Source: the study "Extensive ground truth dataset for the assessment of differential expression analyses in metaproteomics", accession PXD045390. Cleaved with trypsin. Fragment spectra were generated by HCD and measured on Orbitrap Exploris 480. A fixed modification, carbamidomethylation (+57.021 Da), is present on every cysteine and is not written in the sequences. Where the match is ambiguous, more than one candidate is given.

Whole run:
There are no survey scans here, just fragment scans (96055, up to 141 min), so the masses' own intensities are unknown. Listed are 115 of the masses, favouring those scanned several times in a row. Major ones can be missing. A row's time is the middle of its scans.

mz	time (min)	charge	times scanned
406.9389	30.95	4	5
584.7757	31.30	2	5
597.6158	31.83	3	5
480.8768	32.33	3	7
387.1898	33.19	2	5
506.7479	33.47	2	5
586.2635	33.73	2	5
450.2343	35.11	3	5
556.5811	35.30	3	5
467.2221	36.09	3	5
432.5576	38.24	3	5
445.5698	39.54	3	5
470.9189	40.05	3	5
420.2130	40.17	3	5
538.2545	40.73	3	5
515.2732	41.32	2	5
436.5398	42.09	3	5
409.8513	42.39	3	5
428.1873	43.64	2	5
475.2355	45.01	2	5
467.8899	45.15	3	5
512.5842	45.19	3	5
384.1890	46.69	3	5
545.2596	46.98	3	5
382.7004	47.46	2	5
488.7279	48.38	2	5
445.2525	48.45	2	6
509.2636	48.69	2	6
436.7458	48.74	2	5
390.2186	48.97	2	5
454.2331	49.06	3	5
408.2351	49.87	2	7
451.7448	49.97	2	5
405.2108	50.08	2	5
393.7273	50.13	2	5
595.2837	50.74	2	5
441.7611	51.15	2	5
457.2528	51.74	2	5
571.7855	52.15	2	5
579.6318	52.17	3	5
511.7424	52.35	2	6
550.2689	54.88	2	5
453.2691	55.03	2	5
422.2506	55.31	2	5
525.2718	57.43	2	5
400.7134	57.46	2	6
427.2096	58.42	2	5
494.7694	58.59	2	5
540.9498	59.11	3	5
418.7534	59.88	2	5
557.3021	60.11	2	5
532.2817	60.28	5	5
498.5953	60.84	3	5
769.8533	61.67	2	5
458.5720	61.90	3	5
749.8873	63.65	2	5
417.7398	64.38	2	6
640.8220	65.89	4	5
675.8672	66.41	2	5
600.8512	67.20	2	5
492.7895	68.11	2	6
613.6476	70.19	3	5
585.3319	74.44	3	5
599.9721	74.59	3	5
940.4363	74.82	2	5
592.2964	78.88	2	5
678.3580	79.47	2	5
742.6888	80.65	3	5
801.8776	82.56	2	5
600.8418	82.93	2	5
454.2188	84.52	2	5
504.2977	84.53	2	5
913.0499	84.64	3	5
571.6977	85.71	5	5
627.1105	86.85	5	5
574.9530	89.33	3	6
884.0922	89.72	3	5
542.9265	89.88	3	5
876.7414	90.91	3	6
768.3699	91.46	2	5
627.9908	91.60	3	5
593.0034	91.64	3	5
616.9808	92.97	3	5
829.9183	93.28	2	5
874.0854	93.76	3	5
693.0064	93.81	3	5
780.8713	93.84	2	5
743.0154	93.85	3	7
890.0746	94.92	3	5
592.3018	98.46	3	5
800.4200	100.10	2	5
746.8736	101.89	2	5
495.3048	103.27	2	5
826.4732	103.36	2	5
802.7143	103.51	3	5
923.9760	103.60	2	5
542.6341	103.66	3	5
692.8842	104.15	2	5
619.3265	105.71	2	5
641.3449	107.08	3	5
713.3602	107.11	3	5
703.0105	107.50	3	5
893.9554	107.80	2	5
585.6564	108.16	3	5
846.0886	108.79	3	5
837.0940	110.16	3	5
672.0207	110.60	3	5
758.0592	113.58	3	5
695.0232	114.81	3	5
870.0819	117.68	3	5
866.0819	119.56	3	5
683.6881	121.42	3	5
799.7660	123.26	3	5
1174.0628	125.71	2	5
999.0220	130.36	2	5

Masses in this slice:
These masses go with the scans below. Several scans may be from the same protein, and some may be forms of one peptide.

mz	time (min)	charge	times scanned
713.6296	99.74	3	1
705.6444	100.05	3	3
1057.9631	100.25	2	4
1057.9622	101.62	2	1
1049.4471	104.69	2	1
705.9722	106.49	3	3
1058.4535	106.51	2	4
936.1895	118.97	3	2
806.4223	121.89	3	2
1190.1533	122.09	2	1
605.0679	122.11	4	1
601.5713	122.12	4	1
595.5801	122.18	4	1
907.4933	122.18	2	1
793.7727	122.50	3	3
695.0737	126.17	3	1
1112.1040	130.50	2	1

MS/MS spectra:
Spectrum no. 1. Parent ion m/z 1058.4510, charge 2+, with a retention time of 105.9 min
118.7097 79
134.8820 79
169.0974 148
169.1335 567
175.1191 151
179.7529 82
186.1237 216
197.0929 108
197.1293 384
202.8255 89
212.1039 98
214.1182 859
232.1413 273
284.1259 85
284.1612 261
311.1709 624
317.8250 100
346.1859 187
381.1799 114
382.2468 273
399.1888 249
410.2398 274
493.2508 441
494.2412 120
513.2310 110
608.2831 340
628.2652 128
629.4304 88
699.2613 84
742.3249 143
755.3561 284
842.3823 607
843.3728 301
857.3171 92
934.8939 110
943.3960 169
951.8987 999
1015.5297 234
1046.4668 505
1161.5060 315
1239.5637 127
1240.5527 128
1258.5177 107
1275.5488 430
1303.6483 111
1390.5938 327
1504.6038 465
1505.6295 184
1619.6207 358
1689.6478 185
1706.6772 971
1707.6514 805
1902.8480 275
Fragment assignments:
175.12 y1+ +R
232.14 y2+ +G
346.19 y3+ +N
493.25 y4+ +F
608.28 y5+ +D
755.36 y6+ +F
842.38 y7+ +S
1046.47 y9+ +GF
1161.51 y10+ +D
1275.55 y11+ +N
1504.60 y13+ +NN[+0.9840]
1619.62 y14+ +D
1706.68 y15+ +S
951.90 y17++ +PV
214.12 b2+ +VN
311.17 b3+ +P
410.24 b4+ +V
1258.52 y11-NH3+
1689.65 y15-NH3+
943.40 y17-NH3++
197.09 b2-NH3+
186.12 a2+
382.25 a4+
169.13 internal PV-CO
197.13 internal PV
212.10 internal NP
284.16 internal PVS
399.19 internal PVSD
513.23 internal PVSDN
Possible sequences:
1. VNPVSDNN[+0.9840]NDGFSFDFNGR, leaning
2. VNPVSDN[+0.9840]NNDGFSFDFNGR, doubtful
These differ only in where the modification sits.

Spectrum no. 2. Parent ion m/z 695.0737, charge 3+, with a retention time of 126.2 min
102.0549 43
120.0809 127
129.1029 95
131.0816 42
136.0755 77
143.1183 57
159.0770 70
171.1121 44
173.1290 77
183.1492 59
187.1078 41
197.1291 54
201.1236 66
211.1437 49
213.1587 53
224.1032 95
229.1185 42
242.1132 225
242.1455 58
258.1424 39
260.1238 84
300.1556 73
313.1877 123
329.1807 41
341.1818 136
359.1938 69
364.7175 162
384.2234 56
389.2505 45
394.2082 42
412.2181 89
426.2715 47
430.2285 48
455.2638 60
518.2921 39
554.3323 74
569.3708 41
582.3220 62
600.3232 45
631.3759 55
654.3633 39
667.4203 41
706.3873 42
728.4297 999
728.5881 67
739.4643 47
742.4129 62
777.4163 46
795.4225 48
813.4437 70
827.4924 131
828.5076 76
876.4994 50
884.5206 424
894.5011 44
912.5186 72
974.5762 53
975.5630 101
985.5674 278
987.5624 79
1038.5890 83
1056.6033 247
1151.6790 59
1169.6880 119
Fragment assignments:
389.25 y3+ +ITR
518.29 y4+ +E
631.38 y5+ +L
728.43 y6+ +P
364.72 y6++
827.49 y7+ +V
884.52 y8+ +G
985.57 y9+ +T
1056.60 y10+ +A
1169.69 y11+ +L
159.08 b2+ +AS
260.12 b3+ +T
359.19 b4+ +V
430.23 b5+ +A
742.41 b9+
813.44 b10+ +A
912.52 b11+ +V
1038.59 y10-H2O+
1151.68 y11-H2O+
242.11 b3-H2O+
341.18 b4-H2O+
412.22 b5-H2O+
582.32 b7-H2O+
894.50 b11-H2O+
131.08 a2+
143.12 internal VA-CO
171.11 internal VA
173.13 internal TV-CO
183.15 internal PL-CO
197.13 internal VP
201.12 internal TV
211.14 internal PL
213.16 internal VL
258.14 internal TGV
313.19 internal AGIA
329.18 internal TVAG
102.05 immonium E
Possible sequences:
1. ASTVAGIAAAVLATGVPLEITR with an M+2 precursor, confident

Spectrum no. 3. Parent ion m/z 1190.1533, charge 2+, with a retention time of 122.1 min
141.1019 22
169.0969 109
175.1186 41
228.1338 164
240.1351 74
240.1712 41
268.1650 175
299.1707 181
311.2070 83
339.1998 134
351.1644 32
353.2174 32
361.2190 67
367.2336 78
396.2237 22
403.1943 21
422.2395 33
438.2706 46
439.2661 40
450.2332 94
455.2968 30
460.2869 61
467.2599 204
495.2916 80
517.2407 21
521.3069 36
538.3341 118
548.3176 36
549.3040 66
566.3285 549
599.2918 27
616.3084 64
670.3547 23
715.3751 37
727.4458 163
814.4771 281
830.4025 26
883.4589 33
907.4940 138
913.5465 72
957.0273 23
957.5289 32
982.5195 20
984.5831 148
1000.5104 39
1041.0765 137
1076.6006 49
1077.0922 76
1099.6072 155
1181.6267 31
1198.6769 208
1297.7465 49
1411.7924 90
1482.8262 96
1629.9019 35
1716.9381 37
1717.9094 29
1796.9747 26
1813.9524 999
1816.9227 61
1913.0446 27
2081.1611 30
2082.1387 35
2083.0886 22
Fragment assignments:
175.12 y1+ +R
361.22 y3+ +SV
460.29 y4+ +V
727.45 y7+ +PAV
814.48 y8+ +S
913.55 y9+ +V
984.58 y10+ +A
1099.61 y11+ +D
1198.68 y12+ +V
1297.75 y13+ +V
1411.79 y14+ +N
1482.83 y15+ +A
1629.90 y16+ +F
1716.94 y17+ +S
907.49 y18++ +P
1913.04 y19+ +V
957.03 y19++
1041.08 y21++ +PA
228.13 b2+ +VQ
299.17 b3+ +A
396.22 b4+ +P
467.26 b5+ +A
566.33 b6+ +V
1181.63 b12+
450.23 b5-NH3+
548.32 b6-H2O+
549.30 b6-NH3+
439.27 a5+
538.33 a6+
141.10 internal AP-CO
169.10 internal AP
240.14 internal APA
268.17 internal PAV
339.20 internal APAV
367.23 internal PAVV
403.19 internal PSFA
517.24 internal PSFAN
616.31 internal PSFANV
957.53 y19++ isotope
Possible sequences:
1. VQAPAVPSFANVVDAVSPAVVSVR, confident

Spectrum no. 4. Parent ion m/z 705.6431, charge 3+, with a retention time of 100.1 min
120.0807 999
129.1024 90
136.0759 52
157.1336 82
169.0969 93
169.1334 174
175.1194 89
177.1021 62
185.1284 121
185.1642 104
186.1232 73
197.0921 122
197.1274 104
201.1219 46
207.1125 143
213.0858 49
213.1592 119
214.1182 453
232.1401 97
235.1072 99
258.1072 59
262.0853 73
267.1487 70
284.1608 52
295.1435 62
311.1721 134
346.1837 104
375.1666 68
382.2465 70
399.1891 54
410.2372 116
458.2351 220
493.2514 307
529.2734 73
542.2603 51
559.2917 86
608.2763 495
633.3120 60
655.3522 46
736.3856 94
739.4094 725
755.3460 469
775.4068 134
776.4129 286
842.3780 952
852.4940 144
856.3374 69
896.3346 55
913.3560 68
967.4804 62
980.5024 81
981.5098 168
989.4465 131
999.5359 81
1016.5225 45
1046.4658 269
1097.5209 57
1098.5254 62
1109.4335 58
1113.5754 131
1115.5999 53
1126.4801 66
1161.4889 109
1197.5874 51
Fragment assignments:
175.12 y1+ +R
232.14 y2+ +G
346.18 y3+ +N
493.25 y4+ +F
608.28 y5+ +D
755.35 y6+ +F
842.38 y7+ +S
989.45 y8+ +F
1046.47 y9+ +G
1161.49 y10+ +D
214.12 b2+ +VN
311.17 b3+ +P
410.24 b4+ +V
1126.48 b11+
197.09 b2-NH3+
1109.43 b11-NH3+
186.12 a2+
382.25 a4+
169.13 internal PV-CO
197.13 internal PV
207.11 internal FS-CO
235.11 internal FS
284.16 internal PVS
399.19 internal PVSD
120.08 immonium F
Possible sequences:
1. VNPVSDNNNDGFSFDFNGR, confident
Probable second peptide in the scan: ALINM[+15.9949]LPLAPGER (2+, m/z 705.90): b2+ 185.13, y4+ 458.24, y5+ 529.27, b5+ 559.29, y7+ 739.41, y8+ 852.49, y10+ 1113.58

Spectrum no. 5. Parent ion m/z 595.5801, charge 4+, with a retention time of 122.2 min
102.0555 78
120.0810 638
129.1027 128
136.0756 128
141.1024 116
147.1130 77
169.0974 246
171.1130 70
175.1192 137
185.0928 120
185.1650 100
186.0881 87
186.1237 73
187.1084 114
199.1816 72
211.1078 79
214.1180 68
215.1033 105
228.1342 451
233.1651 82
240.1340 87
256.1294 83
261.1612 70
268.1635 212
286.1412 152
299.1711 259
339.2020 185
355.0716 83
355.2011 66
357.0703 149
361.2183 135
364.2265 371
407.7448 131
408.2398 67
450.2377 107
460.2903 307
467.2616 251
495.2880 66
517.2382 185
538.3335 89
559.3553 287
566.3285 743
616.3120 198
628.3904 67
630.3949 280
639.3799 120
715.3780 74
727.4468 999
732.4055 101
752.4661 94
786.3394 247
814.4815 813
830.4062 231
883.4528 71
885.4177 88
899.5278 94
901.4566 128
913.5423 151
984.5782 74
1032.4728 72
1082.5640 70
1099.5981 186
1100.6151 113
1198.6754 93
Same neutral mass as scan 3, in a different charge state and at about the same time. Recurring here: scan 3's y3+, y4+, y7+, y8+, y9+, y10+, y11+ and y12+.
Fragment assignments:
175.12 y1+ +R
361.22 y3+ +SV
460.29 y4+ +V
559.36 y5+ +V
630.39 y6+ +A
727.45 y7+ +P
364.23 y7++
814.48 y8+ +S
407.74 y8++
913.54 y9+ +V
984.58 y10+ +A
1099.60 y11+ +D
1198.68 y12+ +V
228.13 b2+ +VQ
299.17 b3+ +A
467.26 b5+ +PA
566.33 b6+ +V
1082.56 b11+
211.11 b2-NH3+
450.24 b5-NH3+
732.41 b8-H2O+
538.33 a6+
141.10 internal AP-CO
169.10 internal AP
171.11 internal AV
185.09 internal PS
186.09 internal AN
186.12 internal NV-CO
187.11 internal VS
214.12 internal NV
215.10 internal VD
240.13 internal APA
256.13 internal SPA
268.16 internal PAV
286.14 internal VDA
339.20 internal APAV
517.24 internal PSFAN
616.31 internal PSFANV
120.08 immonium F
Possible sequences:
1. VQAPAVPSFANVVDAVSPAVVSVR, confident

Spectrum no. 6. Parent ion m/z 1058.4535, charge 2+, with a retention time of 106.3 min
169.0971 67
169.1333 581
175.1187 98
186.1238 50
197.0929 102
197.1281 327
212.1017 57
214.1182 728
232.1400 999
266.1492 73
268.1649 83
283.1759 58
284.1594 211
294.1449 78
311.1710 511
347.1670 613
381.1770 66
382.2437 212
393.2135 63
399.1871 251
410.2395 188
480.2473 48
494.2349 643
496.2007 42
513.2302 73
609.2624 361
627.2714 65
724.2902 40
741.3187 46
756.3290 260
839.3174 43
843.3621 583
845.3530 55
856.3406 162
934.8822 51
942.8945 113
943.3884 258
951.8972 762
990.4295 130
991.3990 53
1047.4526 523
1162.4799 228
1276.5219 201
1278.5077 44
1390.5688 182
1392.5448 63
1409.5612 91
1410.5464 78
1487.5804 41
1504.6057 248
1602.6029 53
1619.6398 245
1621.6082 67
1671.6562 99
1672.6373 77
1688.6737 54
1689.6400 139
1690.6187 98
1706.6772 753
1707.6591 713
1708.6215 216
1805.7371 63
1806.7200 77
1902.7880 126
Against scan 4, the neutral mass is about 0.98 Da heavier. Shared peaks include scan 4's b2+, b3+, b4+, y1+ and y2+. Moved by the same mass: scan 4's y3+ to 347.17, y4+ to 494.23, y5+ to 609.26, y6+ to 756.33, y7+ to 843.36.
Fragment assignments:
175.12 y1+ +R
232.14 y2+ +G
347.17 y3+ +N[+0.9840]
494.23 y4+ +F
609.26 y5+ +D
756.33 y6+ +F
843.36 y7+ +S
990.43 y8+ +F
1047.45 y9+ +G
1162.48 y10+ +D
1276.52 y11+ +N
1390.57 y12+ +N
1504.61 y13+ +N
1619.64 y14+ +D
1706.68 y15+ +S
1805.74 y16+ +V
1902.79 y17+ +P
951.90 y17++
214.12 b2+ +VN
311.17 b3+ +P
410.24 b4+ +V
1487.58 y13-NH3+
1602.60 y14-NH3+
1689.64 y15-NH3+
942.89 y17-H2O++
943.39 y17-NH3++
197.09 b2-NH3+
294.14 b3-NH3+
393.21 b4-NH3+
480.25 b5-NH3+
186.12 a2+
283.18 a3+
382.24 a4+
169.13 internal PV-CO
197.13 internal PV
212.10 internal NP
266.15 internal PVS-H2O
284.16 internal PVS
399.19 internal PVSD
513.23 internal PVSDN
627.27 internal PVSDNN
Possible sequences:
1. VNPVSDNNNDGFSFDFN[+0.9840]GR, confident

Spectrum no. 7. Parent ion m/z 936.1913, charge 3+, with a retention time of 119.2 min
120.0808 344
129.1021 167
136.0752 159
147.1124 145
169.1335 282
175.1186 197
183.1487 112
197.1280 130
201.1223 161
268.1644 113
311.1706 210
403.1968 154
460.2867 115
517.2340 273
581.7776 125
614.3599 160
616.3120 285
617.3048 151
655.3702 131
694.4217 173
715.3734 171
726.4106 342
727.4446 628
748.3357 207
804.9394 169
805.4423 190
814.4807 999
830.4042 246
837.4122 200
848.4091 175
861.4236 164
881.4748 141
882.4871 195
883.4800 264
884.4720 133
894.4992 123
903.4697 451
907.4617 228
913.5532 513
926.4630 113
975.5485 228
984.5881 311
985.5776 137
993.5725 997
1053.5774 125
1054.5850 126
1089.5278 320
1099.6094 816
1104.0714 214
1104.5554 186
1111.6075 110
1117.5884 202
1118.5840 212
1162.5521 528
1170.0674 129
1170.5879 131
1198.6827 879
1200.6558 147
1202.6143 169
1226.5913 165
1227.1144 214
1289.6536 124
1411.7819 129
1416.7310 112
Compared with scan 3, this peptide measures about 427.26 Da heavier. Shared peaks include that scan's y4+, y7+, y8+, y9+, y10+, y11+, y12+ and y14+. Moved by the same mass: scan 3's b5+ to 894.50 (b9+ here), b6+ to 993.57 (b10+ here).
Fragment assignments:
175.12 y1+ +R
460.29 y4+ +VSV
727.44 y7+ +PAV
814.48 y8+ +S
913.55 y9+ +V
984.59 y10+ +A
1099.61 y11+ +D
1198.68 y12+ +V
1411.78 y14+ +NV
655.37 b6+
726.41 b7+ +A
894.50 b9+ +PA
993.57 b10+ +V
804.94 b16++
805.44 b8-H2O+
975.55 b10-H2O+
903.47 b18-NH3++
169.13 internal VP-CO
197.13 internal VP
268.16 internal PAV
403.20 internal PSFA
616.31 internal PSFANV
120.08 immonium F
Possible sequences:
1. EAVKVQAPAVPSFANVVDAVSPAVVSVR, fairly confident

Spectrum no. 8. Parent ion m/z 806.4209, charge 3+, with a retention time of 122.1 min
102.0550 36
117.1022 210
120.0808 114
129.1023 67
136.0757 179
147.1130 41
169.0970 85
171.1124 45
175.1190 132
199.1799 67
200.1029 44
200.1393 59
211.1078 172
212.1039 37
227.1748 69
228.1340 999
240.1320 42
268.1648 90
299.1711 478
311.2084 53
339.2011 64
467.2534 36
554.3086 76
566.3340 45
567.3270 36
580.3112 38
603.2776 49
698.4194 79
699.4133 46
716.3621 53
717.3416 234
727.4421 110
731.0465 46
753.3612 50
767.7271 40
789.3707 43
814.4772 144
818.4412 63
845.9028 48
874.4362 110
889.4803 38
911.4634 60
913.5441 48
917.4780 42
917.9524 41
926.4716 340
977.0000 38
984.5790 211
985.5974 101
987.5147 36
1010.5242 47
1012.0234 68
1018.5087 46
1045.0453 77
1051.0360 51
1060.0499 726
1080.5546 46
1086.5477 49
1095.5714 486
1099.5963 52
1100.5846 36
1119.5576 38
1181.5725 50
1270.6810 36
Fragment assignments:
175.12 y1+ +R
727.44 y7+
814.48 y8+ +S
913.54 y9+ +V
984.58 y10+ +A
926.47 y18++
1060.05 y21++ +PAV
1095.57 y22++ +A
228.13 b2+ +VQ
299.17 b3+ +A
467.25 b5+ +PA
566.33 b6+ +V
1119.56 y11-H2O+
716.36 y14-H2O++
917.48 y18-H2O++
917.95 y18-NH3++
1051.04 y21-H2O++
1086.55 y22-H2O++
211.11 b2-NH3+
200.14 a2+
169.10 internal AP
171.11 internal AV
200.10 internal QA
240.13 internal APA
268.16 internal PAV
339.20 internal APAV
120.08 immonium F
Possible sequences:
1. VQAPAVPSFANVVDAVSPAVVSVR with a calcium ion in place of two protons (+37.947 Da) (unlocalised), tentative

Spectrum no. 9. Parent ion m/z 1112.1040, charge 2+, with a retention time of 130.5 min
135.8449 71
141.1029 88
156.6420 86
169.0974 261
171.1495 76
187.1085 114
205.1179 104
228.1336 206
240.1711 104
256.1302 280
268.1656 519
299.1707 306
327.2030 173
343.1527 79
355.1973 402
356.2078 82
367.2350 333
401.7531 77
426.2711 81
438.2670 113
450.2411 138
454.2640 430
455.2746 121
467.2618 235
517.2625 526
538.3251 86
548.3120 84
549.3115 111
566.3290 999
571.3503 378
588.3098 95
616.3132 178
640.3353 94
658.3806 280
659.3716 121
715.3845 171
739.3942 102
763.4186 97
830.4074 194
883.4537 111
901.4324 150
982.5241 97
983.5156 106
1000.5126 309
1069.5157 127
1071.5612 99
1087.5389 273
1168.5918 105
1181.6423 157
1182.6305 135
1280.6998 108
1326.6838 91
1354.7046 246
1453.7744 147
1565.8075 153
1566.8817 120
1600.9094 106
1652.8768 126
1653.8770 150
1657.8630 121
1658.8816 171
Relative to scan 5, the neutral mass is about 156.10 Da lighter. The peaks in common include scan 5's b2+, b3+, b5+ and b6+. Moved by the same mass: scan 5's y3+ to 205.12 (y2+ here), y7+ to 571.35 (y6+ here), y8+ to 658.38 (y7+ here).
Fragment assignments:
205.12 y2+ +SV
571.35 y6+
658.38 y7+ +S
1657.86 y17+
228.13 b2+ +VQ
299.17 b3+ +A
467.26 b5+ +PA
566.33 b6+ +V
1181.64 b12+
1280.70 b13+ +V
1565.81 b16+ +DAV
1652.88 b17+ +S
187.11 y2-H2O+
450.24 b5-NH3+
548.31 b6-H2O+
549.31 b6-NH3+
256.13 internal SPA
268.17 internal PAV
355.20 internal AVPS
367.24 internal PAVV
454.26 internal PAVVS
616.31 internal PSFANV
1653.88 b17+ isotope
Possible sequences:
1. VQAPAVPSFANVVDAVSPAVVSV, fairly confident

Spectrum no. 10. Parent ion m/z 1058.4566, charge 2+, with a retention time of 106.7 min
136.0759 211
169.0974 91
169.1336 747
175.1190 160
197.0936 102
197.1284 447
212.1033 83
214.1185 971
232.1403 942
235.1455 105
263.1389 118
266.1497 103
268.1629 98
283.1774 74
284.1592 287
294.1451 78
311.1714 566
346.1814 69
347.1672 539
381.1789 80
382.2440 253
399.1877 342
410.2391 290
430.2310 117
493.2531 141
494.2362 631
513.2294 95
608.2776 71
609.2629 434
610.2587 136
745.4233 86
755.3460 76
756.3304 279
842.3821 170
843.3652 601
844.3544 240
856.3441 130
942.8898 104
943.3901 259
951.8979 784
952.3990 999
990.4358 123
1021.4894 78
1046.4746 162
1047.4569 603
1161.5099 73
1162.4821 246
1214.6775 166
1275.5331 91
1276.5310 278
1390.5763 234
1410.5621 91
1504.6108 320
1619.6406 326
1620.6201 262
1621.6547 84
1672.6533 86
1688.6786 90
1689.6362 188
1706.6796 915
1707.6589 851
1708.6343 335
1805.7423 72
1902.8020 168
The same precursor as scan 6 and at about the same time. The peaks in common include that scan's y11+, y12+, y13+, y14+, y15+, y16+, y17+ and y17++.
Fragment assignments:
175.12 y1+ +R
232.14 y2+ +G
347.17 y3+ +N[+0.9840]
494.24 y4+ +F
609.26 y5+ +D
756.33 y6+ +F
843.37 y7+ +S
990.44 y8+ +F
1047.46 y9+ +G
1162.48 y10+ +D
1276.53 y11+ +N
1390.58 y12+ +N
1504.61 y13+ +N
1619.64 y14+ +D
1706.68 y15+ +S
1805.74 y16+ +V
1902.80 y17+ +P
951.90 y17++
214.12 b2+ +VN
311.17 b3+ +P
410.24 b4+ +V
1689.64 y15-NH3+
942.89 y17-H2O++
943.39 y17-NH3++
197.09 b2-NH3+
294.15 b3-NH3+
283.18 a3+
382.24 a4+
169.13 internal PV-CO
197.13 internal PV
212.10 internal NP
266.15 internal PVS-H2O
284.16 internal PVS
399.19 internal PVSD
513.23 internal PVSDN
952.40 y17++ isotope
Possible sequences:
1. VNPVSDNNNDGFSFDFN[+0.9840]GR, confident

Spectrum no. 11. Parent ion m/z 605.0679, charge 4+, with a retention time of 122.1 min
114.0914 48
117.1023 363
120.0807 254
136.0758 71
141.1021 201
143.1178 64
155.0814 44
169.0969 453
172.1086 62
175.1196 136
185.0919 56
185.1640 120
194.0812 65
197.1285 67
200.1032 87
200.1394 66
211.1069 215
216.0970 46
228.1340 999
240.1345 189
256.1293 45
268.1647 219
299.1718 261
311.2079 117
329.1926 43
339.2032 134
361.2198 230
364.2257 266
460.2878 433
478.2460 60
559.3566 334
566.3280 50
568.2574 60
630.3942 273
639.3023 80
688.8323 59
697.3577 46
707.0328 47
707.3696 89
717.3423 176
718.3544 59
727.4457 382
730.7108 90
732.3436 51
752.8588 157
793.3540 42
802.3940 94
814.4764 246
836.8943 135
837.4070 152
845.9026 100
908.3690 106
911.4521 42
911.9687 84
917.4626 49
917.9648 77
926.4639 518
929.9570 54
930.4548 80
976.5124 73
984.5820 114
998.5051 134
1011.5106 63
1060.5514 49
Against scan 3, this peptide measures about 37.95 Da heavier. Shared peaks include scan 3's b3+, b6+, y1+, y3+, y4+, y7+, y8+ and y10+. Shifted by that mass, divided by the ion's charge: that scan's y18++ to 926.46.
Fragment assignments:
175.12 y1+ +R
361.22 y3+ +SV
460.29 y4+ +V
559.36 y5+ +V
630.39 y6+ +A
727.45 y7+ +P
364.23 y7++
814.48 y8+ +S
984.58 y10+ +AV
926.46 y18++
1011.51 y20++ +AV
228.13 b2+ +VQ
299.17 b3+ +A
566.33 b6+ +PAV
172.11 y3-H2O++
917.46 y18-H2O++
917.96 y18-NH3++
211.11 b2-NH3+
200.14 a2+
141.10 internal AP-CO
169.10 internal AP
185.09 internal PS
197.13 internal VP
200.10 internal QA
240.13 internal APA
256.13 internal SPA
268.16 internal PAV
339.20 internal APAV
120.08 immonium F
Possible sequences:
1. VQAPAVPSFANVVDAVSPAVVSVR with a calcium ion in place of two protons (+37.947 Da); the site is not settled, fairly confident

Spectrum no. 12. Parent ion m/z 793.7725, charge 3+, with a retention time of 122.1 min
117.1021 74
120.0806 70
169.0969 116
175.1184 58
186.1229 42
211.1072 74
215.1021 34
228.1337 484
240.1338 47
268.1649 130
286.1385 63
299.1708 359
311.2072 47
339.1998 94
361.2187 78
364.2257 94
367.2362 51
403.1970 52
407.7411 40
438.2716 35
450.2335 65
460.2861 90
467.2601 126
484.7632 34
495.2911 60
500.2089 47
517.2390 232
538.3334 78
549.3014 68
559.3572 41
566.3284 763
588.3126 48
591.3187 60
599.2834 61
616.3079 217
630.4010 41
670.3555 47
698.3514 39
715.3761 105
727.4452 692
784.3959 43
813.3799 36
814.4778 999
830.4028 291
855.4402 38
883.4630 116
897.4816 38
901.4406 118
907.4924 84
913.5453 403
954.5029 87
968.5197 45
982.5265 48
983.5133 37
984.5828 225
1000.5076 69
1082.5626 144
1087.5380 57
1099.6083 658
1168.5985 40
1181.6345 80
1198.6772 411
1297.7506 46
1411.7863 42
Same neutral mass as scan 3, at another charge and at about the same time. The peaks in common include scan 3's y8+, y9+, y10+, y11+, y12+, y13+, y14+ and y18++.
Fragment assignments:
175.12 y1+ +R
361.22 y3+ +SV
460.29 y4+ +V
559.36 y5+ +V
727.45 y7+ +PA
364.23 y7++
814.48 y8+ +S
407.74 y8++
913.55 y9+ +V
984.58 y10+ +A
1099.61 y11+ +D
1198.68 y12+ +V
1297.75 y13+ +V
1411.79 y14+ +N
907.49 y18++
228.13 b2+ +VQ
299.17 b3+ +A
467.26 b5+ +PA
566.33 b6+ +V
897.48 b9+ +PSF
968.52 b10+ +A
1082.56 b11+ +N
1181.63 b12+ +V
211.11 b2-NH3+
450.23 b5-NH3+
549.30 b6-NH3+
538.33 a6+
169.10 internal AP
215.10 internal VD
240.13 internal APA
268.16 internal PAV
286.14 internal VDA
339.20 internal APAV
367.24 internal PAVV
403.20 internal PSFA
517.24 internal PSFAN
616.31 internal PSFANV
120.08 immonium F
Possible sequences:
1. VQAPAVPSFANVVDAVSPAVVSVR, confident

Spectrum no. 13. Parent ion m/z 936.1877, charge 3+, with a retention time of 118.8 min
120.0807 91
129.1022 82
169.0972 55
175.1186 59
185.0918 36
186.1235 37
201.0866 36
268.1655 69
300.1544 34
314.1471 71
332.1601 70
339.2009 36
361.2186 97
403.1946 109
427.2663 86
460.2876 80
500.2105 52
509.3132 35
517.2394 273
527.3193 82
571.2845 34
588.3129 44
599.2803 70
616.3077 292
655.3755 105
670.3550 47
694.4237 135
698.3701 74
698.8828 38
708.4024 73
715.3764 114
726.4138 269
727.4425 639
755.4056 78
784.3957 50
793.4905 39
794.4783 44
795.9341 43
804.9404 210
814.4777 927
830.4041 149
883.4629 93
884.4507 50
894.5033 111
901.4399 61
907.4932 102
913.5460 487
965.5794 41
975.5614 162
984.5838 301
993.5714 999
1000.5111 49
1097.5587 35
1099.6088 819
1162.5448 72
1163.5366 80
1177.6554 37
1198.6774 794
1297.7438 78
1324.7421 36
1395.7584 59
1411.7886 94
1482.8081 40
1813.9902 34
The same precursor as scan 7 and at about the same time. The peaks in common include that scan's y4+, y7+, y8+, y9+, y10+, y11+, y12+ and y14+.
Fragment assignments:
175.12 y1+ +R
361.22 y3+ +SV
460.29 y4+ +V
727.44 y7+ +PAV
814.48 y8+ +S
913.55 y9+ +V
984.58 y10+ +A
1099.61 y11+ +D
1198.68 y12+ +V
1297.74 y13+ +V
1411.79 y14+ +N
1813.99 y18+
907.49 y18++
201.09 b2+ +EA
300.15 b3+ +V
527.32 b5+ +KV
655.38 b6+ +Q
726.41 b7+ +A
894.50 b9+ +PA
993.57 b10+ +V
1177.66 b12+ +PS
1395.76 b14+ +FA
755.41 b15++ +N
804.94 b16++ +V
708.40 b7-H2O+
975.56 b10-H2O+
795.93 b16-H2O++
965.58 a10+
169.10 internal AP
185.09 internal PS
268.17 internal PAV
314.15 internal PSF-H2O
332.16 internal PSF
339.20 internal APAV
403.19 internal PSFA
427.27 internal KVQA
517.24 internal PSFAN
616.31 internal PSFANV
120.08 immonium F
Possible sequences:
1. EAVKVQAPAVPSFANVVDAVSPAVVSVR, confident

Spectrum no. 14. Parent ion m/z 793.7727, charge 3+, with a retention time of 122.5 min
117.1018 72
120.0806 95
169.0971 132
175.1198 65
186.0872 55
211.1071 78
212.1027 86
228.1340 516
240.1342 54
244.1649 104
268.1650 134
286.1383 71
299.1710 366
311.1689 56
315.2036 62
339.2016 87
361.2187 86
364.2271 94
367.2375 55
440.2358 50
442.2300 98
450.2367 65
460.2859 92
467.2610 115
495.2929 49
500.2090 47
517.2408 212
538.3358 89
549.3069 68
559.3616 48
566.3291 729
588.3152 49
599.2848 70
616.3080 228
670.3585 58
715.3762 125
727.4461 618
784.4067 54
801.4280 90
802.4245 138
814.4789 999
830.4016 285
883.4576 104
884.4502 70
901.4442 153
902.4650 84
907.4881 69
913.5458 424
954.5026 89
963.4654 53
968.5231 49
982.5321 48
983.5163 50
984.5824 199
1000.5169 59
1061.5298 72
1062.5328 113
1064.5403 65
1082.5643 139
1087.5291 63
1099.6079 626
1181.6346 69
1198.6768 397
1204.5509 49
The same precursor as scan 12 and at about the same time. The peaks in common include that scan's y7+, y7++, y8+, y9+, y10+, y11+, y12+ and y18++.
Fragment assignments:
175.12 y1+ +R
361.22 y3+ +SV
460.29 y4+ +V
559.36 y5+ +V
727.45 y7+ +PA
364.23 y7++
814.48 y8+ +S
913.55 y9+ +V
984.58 y10+ +A
1099.61 y11+ +D
1198.68 y12+ +V
907.49 y18++
228.13 b2+ +VQ
299.17 b3+ +A
467.26 b5+ +PA
566.33 b6+ +V
968.52 b10+
1082.56 b11+ +N
1181.63 b12+ +V
211.11 b2-NH3+
450.24 b5-NH3+
549.31 b6-NH3+
1064.54 b11-H2O+
538.34 a6+
169.10 internal AP
186.09 internal AN
240.13 internal APA
268.17 internal PAV
286.14 internal VDA
339.20 internal APAV
517.24 internal PSFAN
616.31 internal PSFANV
120.08 immonium F
Possible sequences:
1. VQAPAVPSFANVVDAVSPAVVSVR, confident

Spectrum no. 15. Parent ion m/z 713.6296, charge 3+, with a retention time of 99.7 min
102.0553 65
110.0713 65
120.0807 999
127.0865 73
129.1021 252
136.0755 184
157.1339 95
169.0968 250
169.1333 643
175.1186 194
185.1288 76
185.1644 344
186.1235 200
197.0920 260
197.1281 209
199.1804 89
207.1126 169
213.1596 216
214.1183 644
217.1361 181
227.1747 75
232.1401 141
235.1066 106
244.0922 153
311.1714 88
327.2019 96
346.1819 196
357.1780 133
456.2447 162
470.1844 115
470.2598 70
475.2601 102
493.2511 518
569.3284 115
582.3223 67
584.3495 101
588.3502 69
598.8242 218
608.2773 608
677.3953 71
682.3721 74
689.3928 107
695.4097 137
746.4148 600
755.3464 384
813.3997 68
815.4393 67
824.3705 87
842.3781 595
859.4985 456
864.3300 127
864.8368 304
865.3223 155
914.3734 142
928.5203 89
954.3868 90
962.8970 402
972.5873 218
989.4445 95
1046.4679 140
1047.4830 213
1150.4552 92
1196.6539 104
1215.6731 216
Compared with scan 4, the neutral mass is about 23.96 Da heavier. Shared peaks include that scan's y2+, y3+, y4+, y5+, y6+, y7+, y8+ and y9+.
Fragment assignments:
175.12 y1+ +R
232.14 y2+ +G
346.18 y3+ +N
493.25 y4+ +F
608.28 y5+ +D
755.35 y6+ +F
842.38 y7+ +S
989.44 y8+ +F
1046.47 y9+ +G
865.32 y15++
214.12 b2+ +VN
311.17 b3+ +P
824.37 y7-H2O+
954.39 y17-H2O++
197.09 b2-NH3+
186.12 a2+
169.13 internal PV-CO
197.13 internal PV
207.11 internal FS-CO
235.11 internal FS
120.08 immonium F
Possible sequences:
1. VNPVSDNNNDGFSFDFNGR, carrying an aluminium ion in place of three protons (+23.958 Da) at an undetermined site, fairly confident

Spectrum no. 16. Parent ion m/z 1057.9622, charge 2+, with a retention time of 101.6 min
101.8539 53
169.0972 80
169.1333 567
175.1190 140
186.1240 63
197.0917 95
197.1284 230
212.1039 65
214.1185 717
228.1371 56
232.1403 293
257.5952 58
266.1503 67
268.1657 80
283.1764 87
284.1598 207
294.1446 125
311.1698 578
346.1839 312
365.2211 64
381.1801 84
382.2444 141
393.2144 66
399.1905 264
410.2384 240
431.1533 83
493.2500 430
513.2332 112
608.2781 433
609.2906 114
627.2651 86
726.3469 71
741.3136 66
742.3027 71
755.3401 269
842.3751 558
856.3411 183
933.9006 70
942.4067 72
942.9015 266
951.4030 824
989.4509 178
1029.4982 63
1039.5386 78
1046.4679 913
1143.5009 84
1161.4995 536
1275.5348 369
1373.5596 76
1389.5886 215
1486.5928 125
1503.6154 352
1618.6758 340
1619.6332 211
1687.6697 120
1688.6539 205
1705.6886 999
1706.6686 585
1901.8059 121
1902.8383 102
Same neutral mass as scan 4, at another charge, but 2 min later. Recurring here: that scan's y3+, y4+, y5+, y6+, y7+, y8+, y9+ and y10+.
Fragment assignments:
175.12 y1+ +R
232.14 y2+ +G
346.18 y3+ +N
493.25 y4+ +F
608.28 y5+ +D
755.34 y6+ +F
842.38 y7+ +S
989.45 y8+ +F
1046.47 y9+ +G
1161.50 y10+ +D
1275.53 y11+ +N
1389.59 y12+ +N
1503.62 y13+ +N
1618.68 y14+ +D
1705.69 y15+ +S
1901.81 y17+ +PV
951.40 y17++
214.12 b2+ +VN
311.17 b3+ +P
410.24 b4+ +V
726.35 b7+ +SDN
1143.50 y10-H2O+
1486.59 y13-NH3+
1687.67 y15-H2O+
1688.65 y15-NH3+
942.41 y17-H2O++
942.90 y17-NH3++
197.09 b2-NH3+
294.14 b3-NH3+
393.21 b4-NH3+
186.12 a2+
283.18 a3+
382.24 a4+
169.13 internal PV-CO
197.13 internal PV
212.10 internal NP
266.15 internal PVS-H2O
284.16 internal PVS
399.19 internal PVSD
431.15 internal SDNN
513.23 internal PVSDN
Possible sequences:
1. VNPVSDNNNDGFSFDFNGR, confident

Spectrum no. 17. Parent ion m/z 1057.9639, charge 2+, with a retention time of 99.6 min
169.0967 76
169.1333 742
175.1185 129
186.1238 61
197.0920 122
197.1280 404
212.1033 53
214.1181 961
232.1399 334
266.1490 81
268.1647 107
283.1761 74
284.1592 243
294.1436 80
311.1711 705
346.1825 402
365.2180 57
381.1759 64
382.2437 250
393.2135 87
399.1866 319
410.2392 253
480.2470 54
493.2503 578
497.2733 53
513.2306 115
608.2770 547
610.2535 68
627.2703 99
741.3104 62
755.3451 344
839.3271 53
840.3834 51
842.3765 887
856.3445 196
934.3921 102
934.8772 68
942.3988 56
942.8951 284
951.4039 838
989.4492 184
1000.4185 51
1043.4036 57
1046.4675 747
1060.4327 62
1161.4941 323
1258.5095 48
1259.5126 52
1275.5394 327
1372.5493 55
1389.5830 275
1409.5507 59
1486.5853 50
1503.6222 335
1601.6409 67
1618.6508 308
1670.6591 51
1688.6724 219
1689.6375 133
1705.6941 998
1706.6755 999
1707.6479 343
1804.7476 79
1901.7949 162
Same precursor as scan 16, but 2 min earlier. The peaks in common include that scan's y10+, y11+, y12+, y13+, y14+, y15+, y17+ and y17++.
Fragment assignments:
175.12 y1+ +R
232.14 y2+ +G
346.18 y3+ +N
493.25 y4+ +F
608.28 y5+ +D
755.35 y6+ +F
842.38 y7+ +S
989.45 y8+ +F
1046.47 y9+ +G
1161.49 y10+ +D
1275.54 y11+ +N
1389.58 y12+ +N
1503.62 y13+ +N
1618.65 y14+ +D
1705.69 y15+ +S
1804.75 y16+ +V
1901.79 y17+ +P
951.40 y17++
214.12 b2+ +VN
311.17 b3+ +P
410.24 b4+ +V
497.27 b5+ +S
840.38 b8+ +DNN
1258.51 y11-NH3+
1372.55 y12-NH3+
1486.59 y13-NH3+
942.40 y17-H2O++
942.90 y17-NH3++
197.09 b2-NH3+
294.14 b3-NH3+
393.21 b4-NH3+
480.25 b5-NH3+
186.12 a2+
283.18 a3+
382.24 a4+
169.13 internal PV-CO
197.13 internal PV
212.10 internal NP
266.15 internal PVS-H2O
284.16 internal PVS
399.19 internal PVSD
513.23 internal PVSDN
627.27 internal PVSDNN
1259.51 y11-NH3+ isotope
Possible sequences:
1. VNPVSDNNNDGFSFDFNGR, confident

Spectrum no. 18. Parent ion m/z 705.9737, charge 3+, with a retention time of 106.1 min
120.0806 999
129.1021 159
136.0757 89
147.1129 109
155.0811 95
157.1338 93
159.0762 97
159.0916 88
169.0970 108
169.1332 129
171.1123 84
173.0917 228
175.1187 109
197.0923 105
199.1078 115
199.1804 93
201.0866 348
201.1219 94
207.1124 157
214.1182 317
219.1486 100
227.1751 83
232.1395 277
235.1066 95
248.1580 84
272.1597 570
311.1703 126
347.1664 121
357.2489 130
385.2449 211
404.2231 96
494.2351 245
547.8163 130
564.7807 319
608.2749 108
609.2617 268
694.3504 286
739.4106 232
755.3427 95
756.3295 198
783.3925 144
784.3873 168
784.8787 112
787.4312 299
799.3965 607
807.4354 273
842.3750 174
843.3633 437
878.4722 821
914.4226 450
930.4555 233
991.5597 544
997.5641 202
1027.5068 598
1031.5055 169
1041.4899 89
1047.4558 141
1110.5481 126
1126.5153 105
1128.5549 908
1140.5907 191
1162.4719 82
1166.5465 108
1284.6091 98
Same neutral mass as scan 10, at another charge. Shared peaks include scan 10's y2+, y3+, y4+, y5+, y6+, y7+, y9+ and y10+.
Fragment assignments:
175.12 y1+ +R
232.14 y2+ +G
347.17 y3+ +N[+0.9840]
494.24 y4+ +F
609.26 y5+ +D
756.33 y6+ +F
843.36 y7+ +S
1047.46 y9+ +GF
1162.47 y10+ +D
214.12 b2+ +VN
311.17 b3+ +P
197.09 b2-NH3+
120.08 immonium F
Possible sequences:
1. VNPVSDNNNDGFSFDFN[+0.9840]GR, confident

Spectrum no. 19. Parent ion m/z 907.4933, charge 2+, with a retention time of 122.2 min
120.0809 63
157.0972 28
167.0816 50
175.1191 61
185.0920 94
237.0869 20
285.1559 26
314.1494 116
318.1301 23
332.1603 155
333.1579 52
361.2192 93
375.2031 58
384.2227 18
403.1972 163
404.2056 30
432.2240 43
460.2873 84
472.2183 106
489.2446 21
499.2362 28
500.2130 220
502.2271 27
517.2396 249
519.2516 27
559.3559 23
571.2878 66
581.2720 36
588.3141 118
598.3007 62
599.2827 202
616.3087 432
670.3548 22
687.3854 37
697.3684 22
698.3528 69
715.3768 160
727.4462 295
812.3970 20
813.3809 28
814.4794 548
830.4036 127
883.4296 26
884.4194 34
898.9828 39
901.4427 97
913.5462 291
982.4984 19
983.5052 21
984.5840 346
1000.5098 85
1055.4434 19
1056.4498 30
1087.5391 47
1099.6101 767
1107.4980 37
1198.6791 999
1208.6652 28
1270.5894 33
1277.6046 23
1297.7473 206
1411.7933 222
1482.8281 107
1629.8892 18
Against scan 5, the neutral mass is about 565.32 Da lighter. The peaks in common include scan 5's y4+, y5+, y7+, y8+, y9+, y10+, y11+ and y12+. Moved by the same mass: that scan's b11+ to 517.24 (b5+ here).
Fragment assignments:
175.12 y1+ +R
361.22 y3+ +SV
460.29 y4+ +V
559.36 y5+ +V
727.45 y7+ +PA
814.48 y8+ +S
913.55 y9+ +V
984.58 y10+ +A
1099.61 y11+ +D
1198.68 y12+ +V
1297.75 y13+ +V
1411.79 y14+ +N
1482.83 y15+ +A
1629.89 y16+ +F
185.09 b2+ +PS
332.16 b3+ +F
403.20 b4+ +A
517.24 b5+ +N
616.31 b6+ +V
715.38 b7+ +V
830.40 b8+ +D
901.44 b9+ +A
1000.51 b10+ +V
1087.54 b11+ +S
167.08 b2-H2O+
314.15 b3-H2O+
500.21 b5-NH3+
598.30 b6-H2O+
599.28 b6-NH3+
697.37 b7-H2O+
698.35 b7-NH3+
812.40 b8-H2O+
813.38 b8-NH3+
883.43 b9-H2O+
884.42 b9-NH3+
982.50 b10-H2O+
157.10 a2+
375.20 a4+
489.24 a5+
588.31 a6+
687.39 a7+
898.98 p-NH3++
285.16 internal ANV
333.16 internal FAN
384.22 internal ANVV
432.22 internal FANV
120.08 immonium F
983.51 b10-H2O+ isotope
Possible sequences:
1. PSFANVVDAVSPAVVSVR, confident

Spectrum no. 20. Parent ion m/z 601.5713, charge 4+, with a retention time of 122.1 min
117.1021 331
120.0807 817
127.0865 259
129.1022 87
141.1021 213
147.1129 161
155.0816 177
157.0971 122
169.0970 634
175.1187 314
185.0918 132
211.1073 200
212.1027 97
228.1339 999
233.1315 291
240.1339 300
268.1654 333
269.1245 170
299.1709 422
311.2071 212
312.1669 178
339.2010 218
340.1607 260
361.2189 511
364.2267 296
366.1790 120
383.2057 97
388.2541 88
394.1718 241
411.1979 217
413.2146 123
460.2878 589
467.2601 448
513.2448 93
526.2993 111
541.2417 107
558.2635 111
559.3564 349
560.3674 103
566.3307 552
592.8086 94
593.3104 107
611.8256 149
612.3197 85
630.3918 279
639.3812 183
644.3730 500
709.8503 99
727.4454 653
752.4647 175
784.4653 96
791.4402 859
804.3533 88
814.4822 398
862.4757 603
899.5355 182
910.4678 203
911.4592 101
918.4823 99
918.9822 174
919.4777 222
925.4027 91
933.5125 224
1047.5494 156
Compared with scan 14, the neutral mass is about 23.96 Da heavier. Shared peaks include scan 14's b6+, y1+, y3+, y4+, y5+, y7+, y7++ and y8+. Moved by the same mass, divided by the ion's charge: scan 14's y18++ to 919.48.
Fragment assignments:
175.12 y1+ +R
361.22 y3+ +SV
460.29 y4+ +V
559.36 y5+ +V
630.39 y6+ +A
727.45 y7+ +P
364.23 y7++
814.48 y8+ +S
611.83 y12++
919.48 y18++
228.13 b2+ +VQ
299.17 b3+ +A
467.26 b5+ +PA
566.33 b6+ +V
910.47 y18-H2O++
211.11 b2-NH3+
141.10 internal AP-CO
157.10 internal PS-CO
169.10 internal AP
185.09 internal PS
240.13 internal APA
268.17 internal PAV
339.20 internal APAV
120.08 immonium F
Possible sequences:
1. VQAPAVPSFANVVDAVSPAVVSVR with an aluminium ion in place of three protons (+23.958 Da); the site is not settled, fairly confident

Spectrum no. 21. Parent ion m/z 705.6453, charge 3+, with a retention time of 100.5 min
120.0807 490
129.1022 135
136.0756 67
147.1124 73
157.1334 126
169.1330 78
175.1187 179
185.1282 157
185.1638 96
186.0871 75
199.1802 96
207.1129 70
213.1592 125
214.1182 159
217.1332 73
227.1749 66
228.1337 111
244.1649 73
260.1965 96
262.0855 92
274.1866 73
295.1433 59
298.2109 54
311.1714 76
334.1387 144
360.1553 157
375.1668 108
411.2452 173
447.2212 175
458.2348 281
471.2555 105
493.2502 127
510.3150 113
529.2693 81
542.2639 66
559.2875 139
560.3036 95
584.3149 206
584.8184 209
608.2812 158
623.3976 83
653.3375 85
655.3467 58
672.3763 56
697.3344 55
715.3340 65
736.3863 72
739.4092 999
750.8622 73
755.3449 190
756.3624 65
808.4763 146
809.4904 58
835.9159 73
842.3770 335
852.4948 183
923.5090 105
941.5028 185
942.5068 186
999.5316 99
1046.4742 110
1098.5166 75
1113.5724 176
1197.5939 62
Same neutral mass as scan 17, in a different charge state. The peaks in common include scan 17's b2+, b3+, y1+, y4+, y5+, y6+, y7+ and y9+.
Fragment assignments:
175.12 y1+ +R
493.25 y4+ +FNG
608.28 y5+ +D
755.34 y6+ +F
842.38 y7+ +S
1046.47 y9+ +GF
214.12 b2+ +VN
311.17 b3+ +P
120.08 immonium F
Possible sequences:
1. VNPVSDNNNDGFSFDFNGR, fairly confident
Probable second peptide in the scan: ALINM[+15.9949]LPLAPGER (2+, m/z 705.90): b2+ 185.13, b3+ 298.21, y4+ 458.23, y5+ 529.27, b5+ 559.29, b6+ 672.38, y7+ 739.41, y8+ 852.49, y9+ 999.53, y10+ 1113.57

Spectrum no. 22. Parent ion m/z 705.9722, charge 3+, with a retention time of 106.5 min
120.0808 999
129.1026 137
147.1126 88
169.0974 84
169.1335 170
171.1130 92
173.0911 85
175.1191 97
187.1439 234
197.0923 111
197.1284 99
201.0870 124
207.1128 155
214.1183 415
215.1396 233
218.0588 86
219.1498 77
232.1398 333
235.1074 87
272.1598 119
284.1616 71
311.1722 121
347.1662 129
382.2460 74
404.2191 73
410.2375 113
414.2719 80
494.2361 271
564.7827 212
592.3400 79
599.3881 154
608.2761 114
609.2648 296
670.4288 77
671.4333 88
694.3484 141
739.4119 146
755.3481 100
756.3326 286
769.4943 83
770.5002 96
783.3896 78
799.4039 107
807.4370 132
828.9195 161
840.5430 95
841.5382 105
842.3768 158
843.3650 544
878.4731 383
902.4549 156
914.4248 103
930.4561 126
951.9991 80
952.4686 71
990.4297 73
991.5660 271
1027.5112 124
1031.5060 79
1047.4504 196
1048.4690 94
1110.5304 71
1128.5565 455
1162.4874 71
The same neutral mass as scan 6, at another charge and at about the same time. Recurring here: that scan's y3+, y4+, y5+, y6+, y7+, y8+, y9+ and y10+.
Fragment assignments:
175.12 y1+ +R
232.14 y2+ +G
347.17 y3+ +N[+0.9840]
494.24 y4+ +F
609.26 y5+ +D
756.33 y6+ +F
843.37 y7+ +S
990.43 y8+ +F
1047.45 y9+ +G
1162.49 y10+ +D
214.12 b2+ +VN
311.17 b3+ +P
410.24 b4+ +V
197.09 b2-NH3+
382.25 a4+
284.16 internal PVS
120.08 immonium F
Possible sequences:
1. VNPVSDNNNDGFSFDFN[+0.9840]GR, confident

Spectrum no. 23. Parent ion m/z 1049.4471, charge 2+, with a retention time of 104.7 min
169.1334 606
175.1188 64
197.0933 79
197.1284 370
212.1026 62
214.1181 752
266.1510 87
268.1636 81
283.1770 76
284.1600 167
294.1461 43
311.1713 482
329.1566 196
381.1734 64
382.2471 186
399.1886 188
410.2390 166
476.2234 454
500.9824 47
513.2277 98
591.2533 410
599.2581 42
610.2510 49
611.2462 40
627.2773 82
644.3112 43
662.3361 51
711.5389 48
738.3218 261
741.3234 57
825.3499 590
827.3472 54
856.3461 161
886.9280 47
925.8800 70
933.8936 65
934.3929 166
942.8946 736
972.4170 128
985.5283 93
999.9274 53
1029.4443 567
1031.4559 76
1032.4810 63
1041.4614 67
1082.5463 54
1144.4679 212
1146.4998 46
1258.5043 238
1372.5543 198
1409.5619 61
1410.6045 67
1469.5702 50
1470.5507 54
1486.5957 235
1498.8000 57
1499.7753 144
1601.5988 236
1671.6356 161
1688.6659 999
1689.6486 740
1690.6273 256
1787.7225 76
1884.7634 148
Against scan 4, the neutral mass is about 17.03 Da lighter. Shared peaks include that scan's b2+, b3+, b4+ and y1+. Shifted by that mass: that scan's y3+ to 329.16, y4+ to 476.22, y5+ to 591.25, y6+ to 738.32, y7+ to 825.35.
Fragment assignments:
175.12 y1+ +R
329.16 y3+ +N[-17.0265]G
476.22 y4+ +F
591.25 y5+ +D
738.32 y6+ +F
825.35 y7+ +S
972.42 y8+ +F
1029.44 y9+ +G
1144.47 y10+ +D
1258.50 y11+ +N
1372.55 y12+ +N
1486.60 y13+ +N
1688.67 y15+ +SD
1787.72 y16+ +V
1884.76 y17+ +P
942.89 y17++
999.93 y18++ +N
214.12 b2+ +VN
311.17 b3+ +P
410.24 b4+ +V
1469.57 y13-NH3+
1671.64 y15-NH3+
933.89 y17-H2O++
934.39 y17-NH3++
197.09 b2-NH3+
294.15 b3-NH3+
283.18 a3+
382.25 a4+
169.13 internal PV-CO
197.13 internal PV
212.10 internal NP
266.15 internal PVS-H2O
284.16 internal PVS
399.19 internal PVSD
513.23 internal PVSDN
Possible sequences:
1. VNPVSDNNNDGFSFDFN[-17.0265]GR, leaning

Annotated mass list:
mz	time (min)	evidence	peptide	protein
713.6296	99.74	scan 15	VNPVSDNNNDGFSFDFNGR with an aluminium ion in place of three protons (+23.958 Da) (unlocalised)	degP1
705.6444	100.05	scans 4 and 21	VNPVSDNNNDGFSFDFNGR	degP1
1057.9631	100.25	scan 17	VNPVSDNNNDGFSFDFNGR	degP1
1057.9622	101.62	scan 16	VNPVSDNNNDGFSFDFNGR	degP1
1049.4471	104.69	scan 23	VNPVSDNNNDGFSFDFN[-17.0265]GR (uncertain)	degP1, if the peptide is right
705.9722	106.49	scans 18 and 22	VNPVSDNNNDGFSFDFN[+0.9840]GR	degP1
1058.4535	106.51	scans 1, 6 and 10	VNPVSDNNNDGFSFDFN[+0.9840]GR	degP1
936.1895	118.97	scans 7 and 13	EAVKVQAPAVPSFANVVDAVSPAVVSVR	degP1
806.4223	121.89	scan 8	VQAPAVPSFANVVDAVSPAVVSVR plus a calcium ion in place of two protons (+37.947 Da), site not determined (only a guess)	degP1, if the peptide is right
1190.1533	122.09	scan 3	VQAPAVPSFANVVDAVSPAVVSVR	degP1
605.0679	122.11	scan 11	VQAPAVPSFANVVDAVSPAVVSVR with a calcium ion in place of two protons (+37.947 Da) (unlocalised)	degP1
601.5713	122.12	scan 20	VQAPAVPSFANVVDAVSPAVVSVR + an aluminium ion in place of three protons (+23.958 Da) (site open)	degP1
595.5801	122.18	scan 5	VQAPAVPSFANVVDAVSPAVVSVR	degP1
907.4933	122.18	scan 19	PSFANVVDAVSPAVVSVR	degP1
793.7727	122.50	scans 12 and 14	VQAPAVPSFANVVDAVSPAVVSVR	degP1
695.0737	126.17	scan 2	ASTVAGIAAAVLATGVPLEITR with an M+2 precursor	degP1
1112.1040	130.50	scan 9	VQAPAVPSFANVVDAVSPAVVSV	degP1

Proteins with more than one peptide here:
- Scans 1, 2, 3, 4, 5, 6, 7, 9, 10, 11, 12, 13, 14, 15, 16, 17, 18, 19, 20, 21 and 22: 6 peptides of Probable periplasmic serine endoprotease DegP-like (degP1, Q1MJC5, Rhizobium johnstonii). These scans cover residues 17-38, 42-69 and 74-92 of its 531 residues. Scans 8 and 23 may belong here too.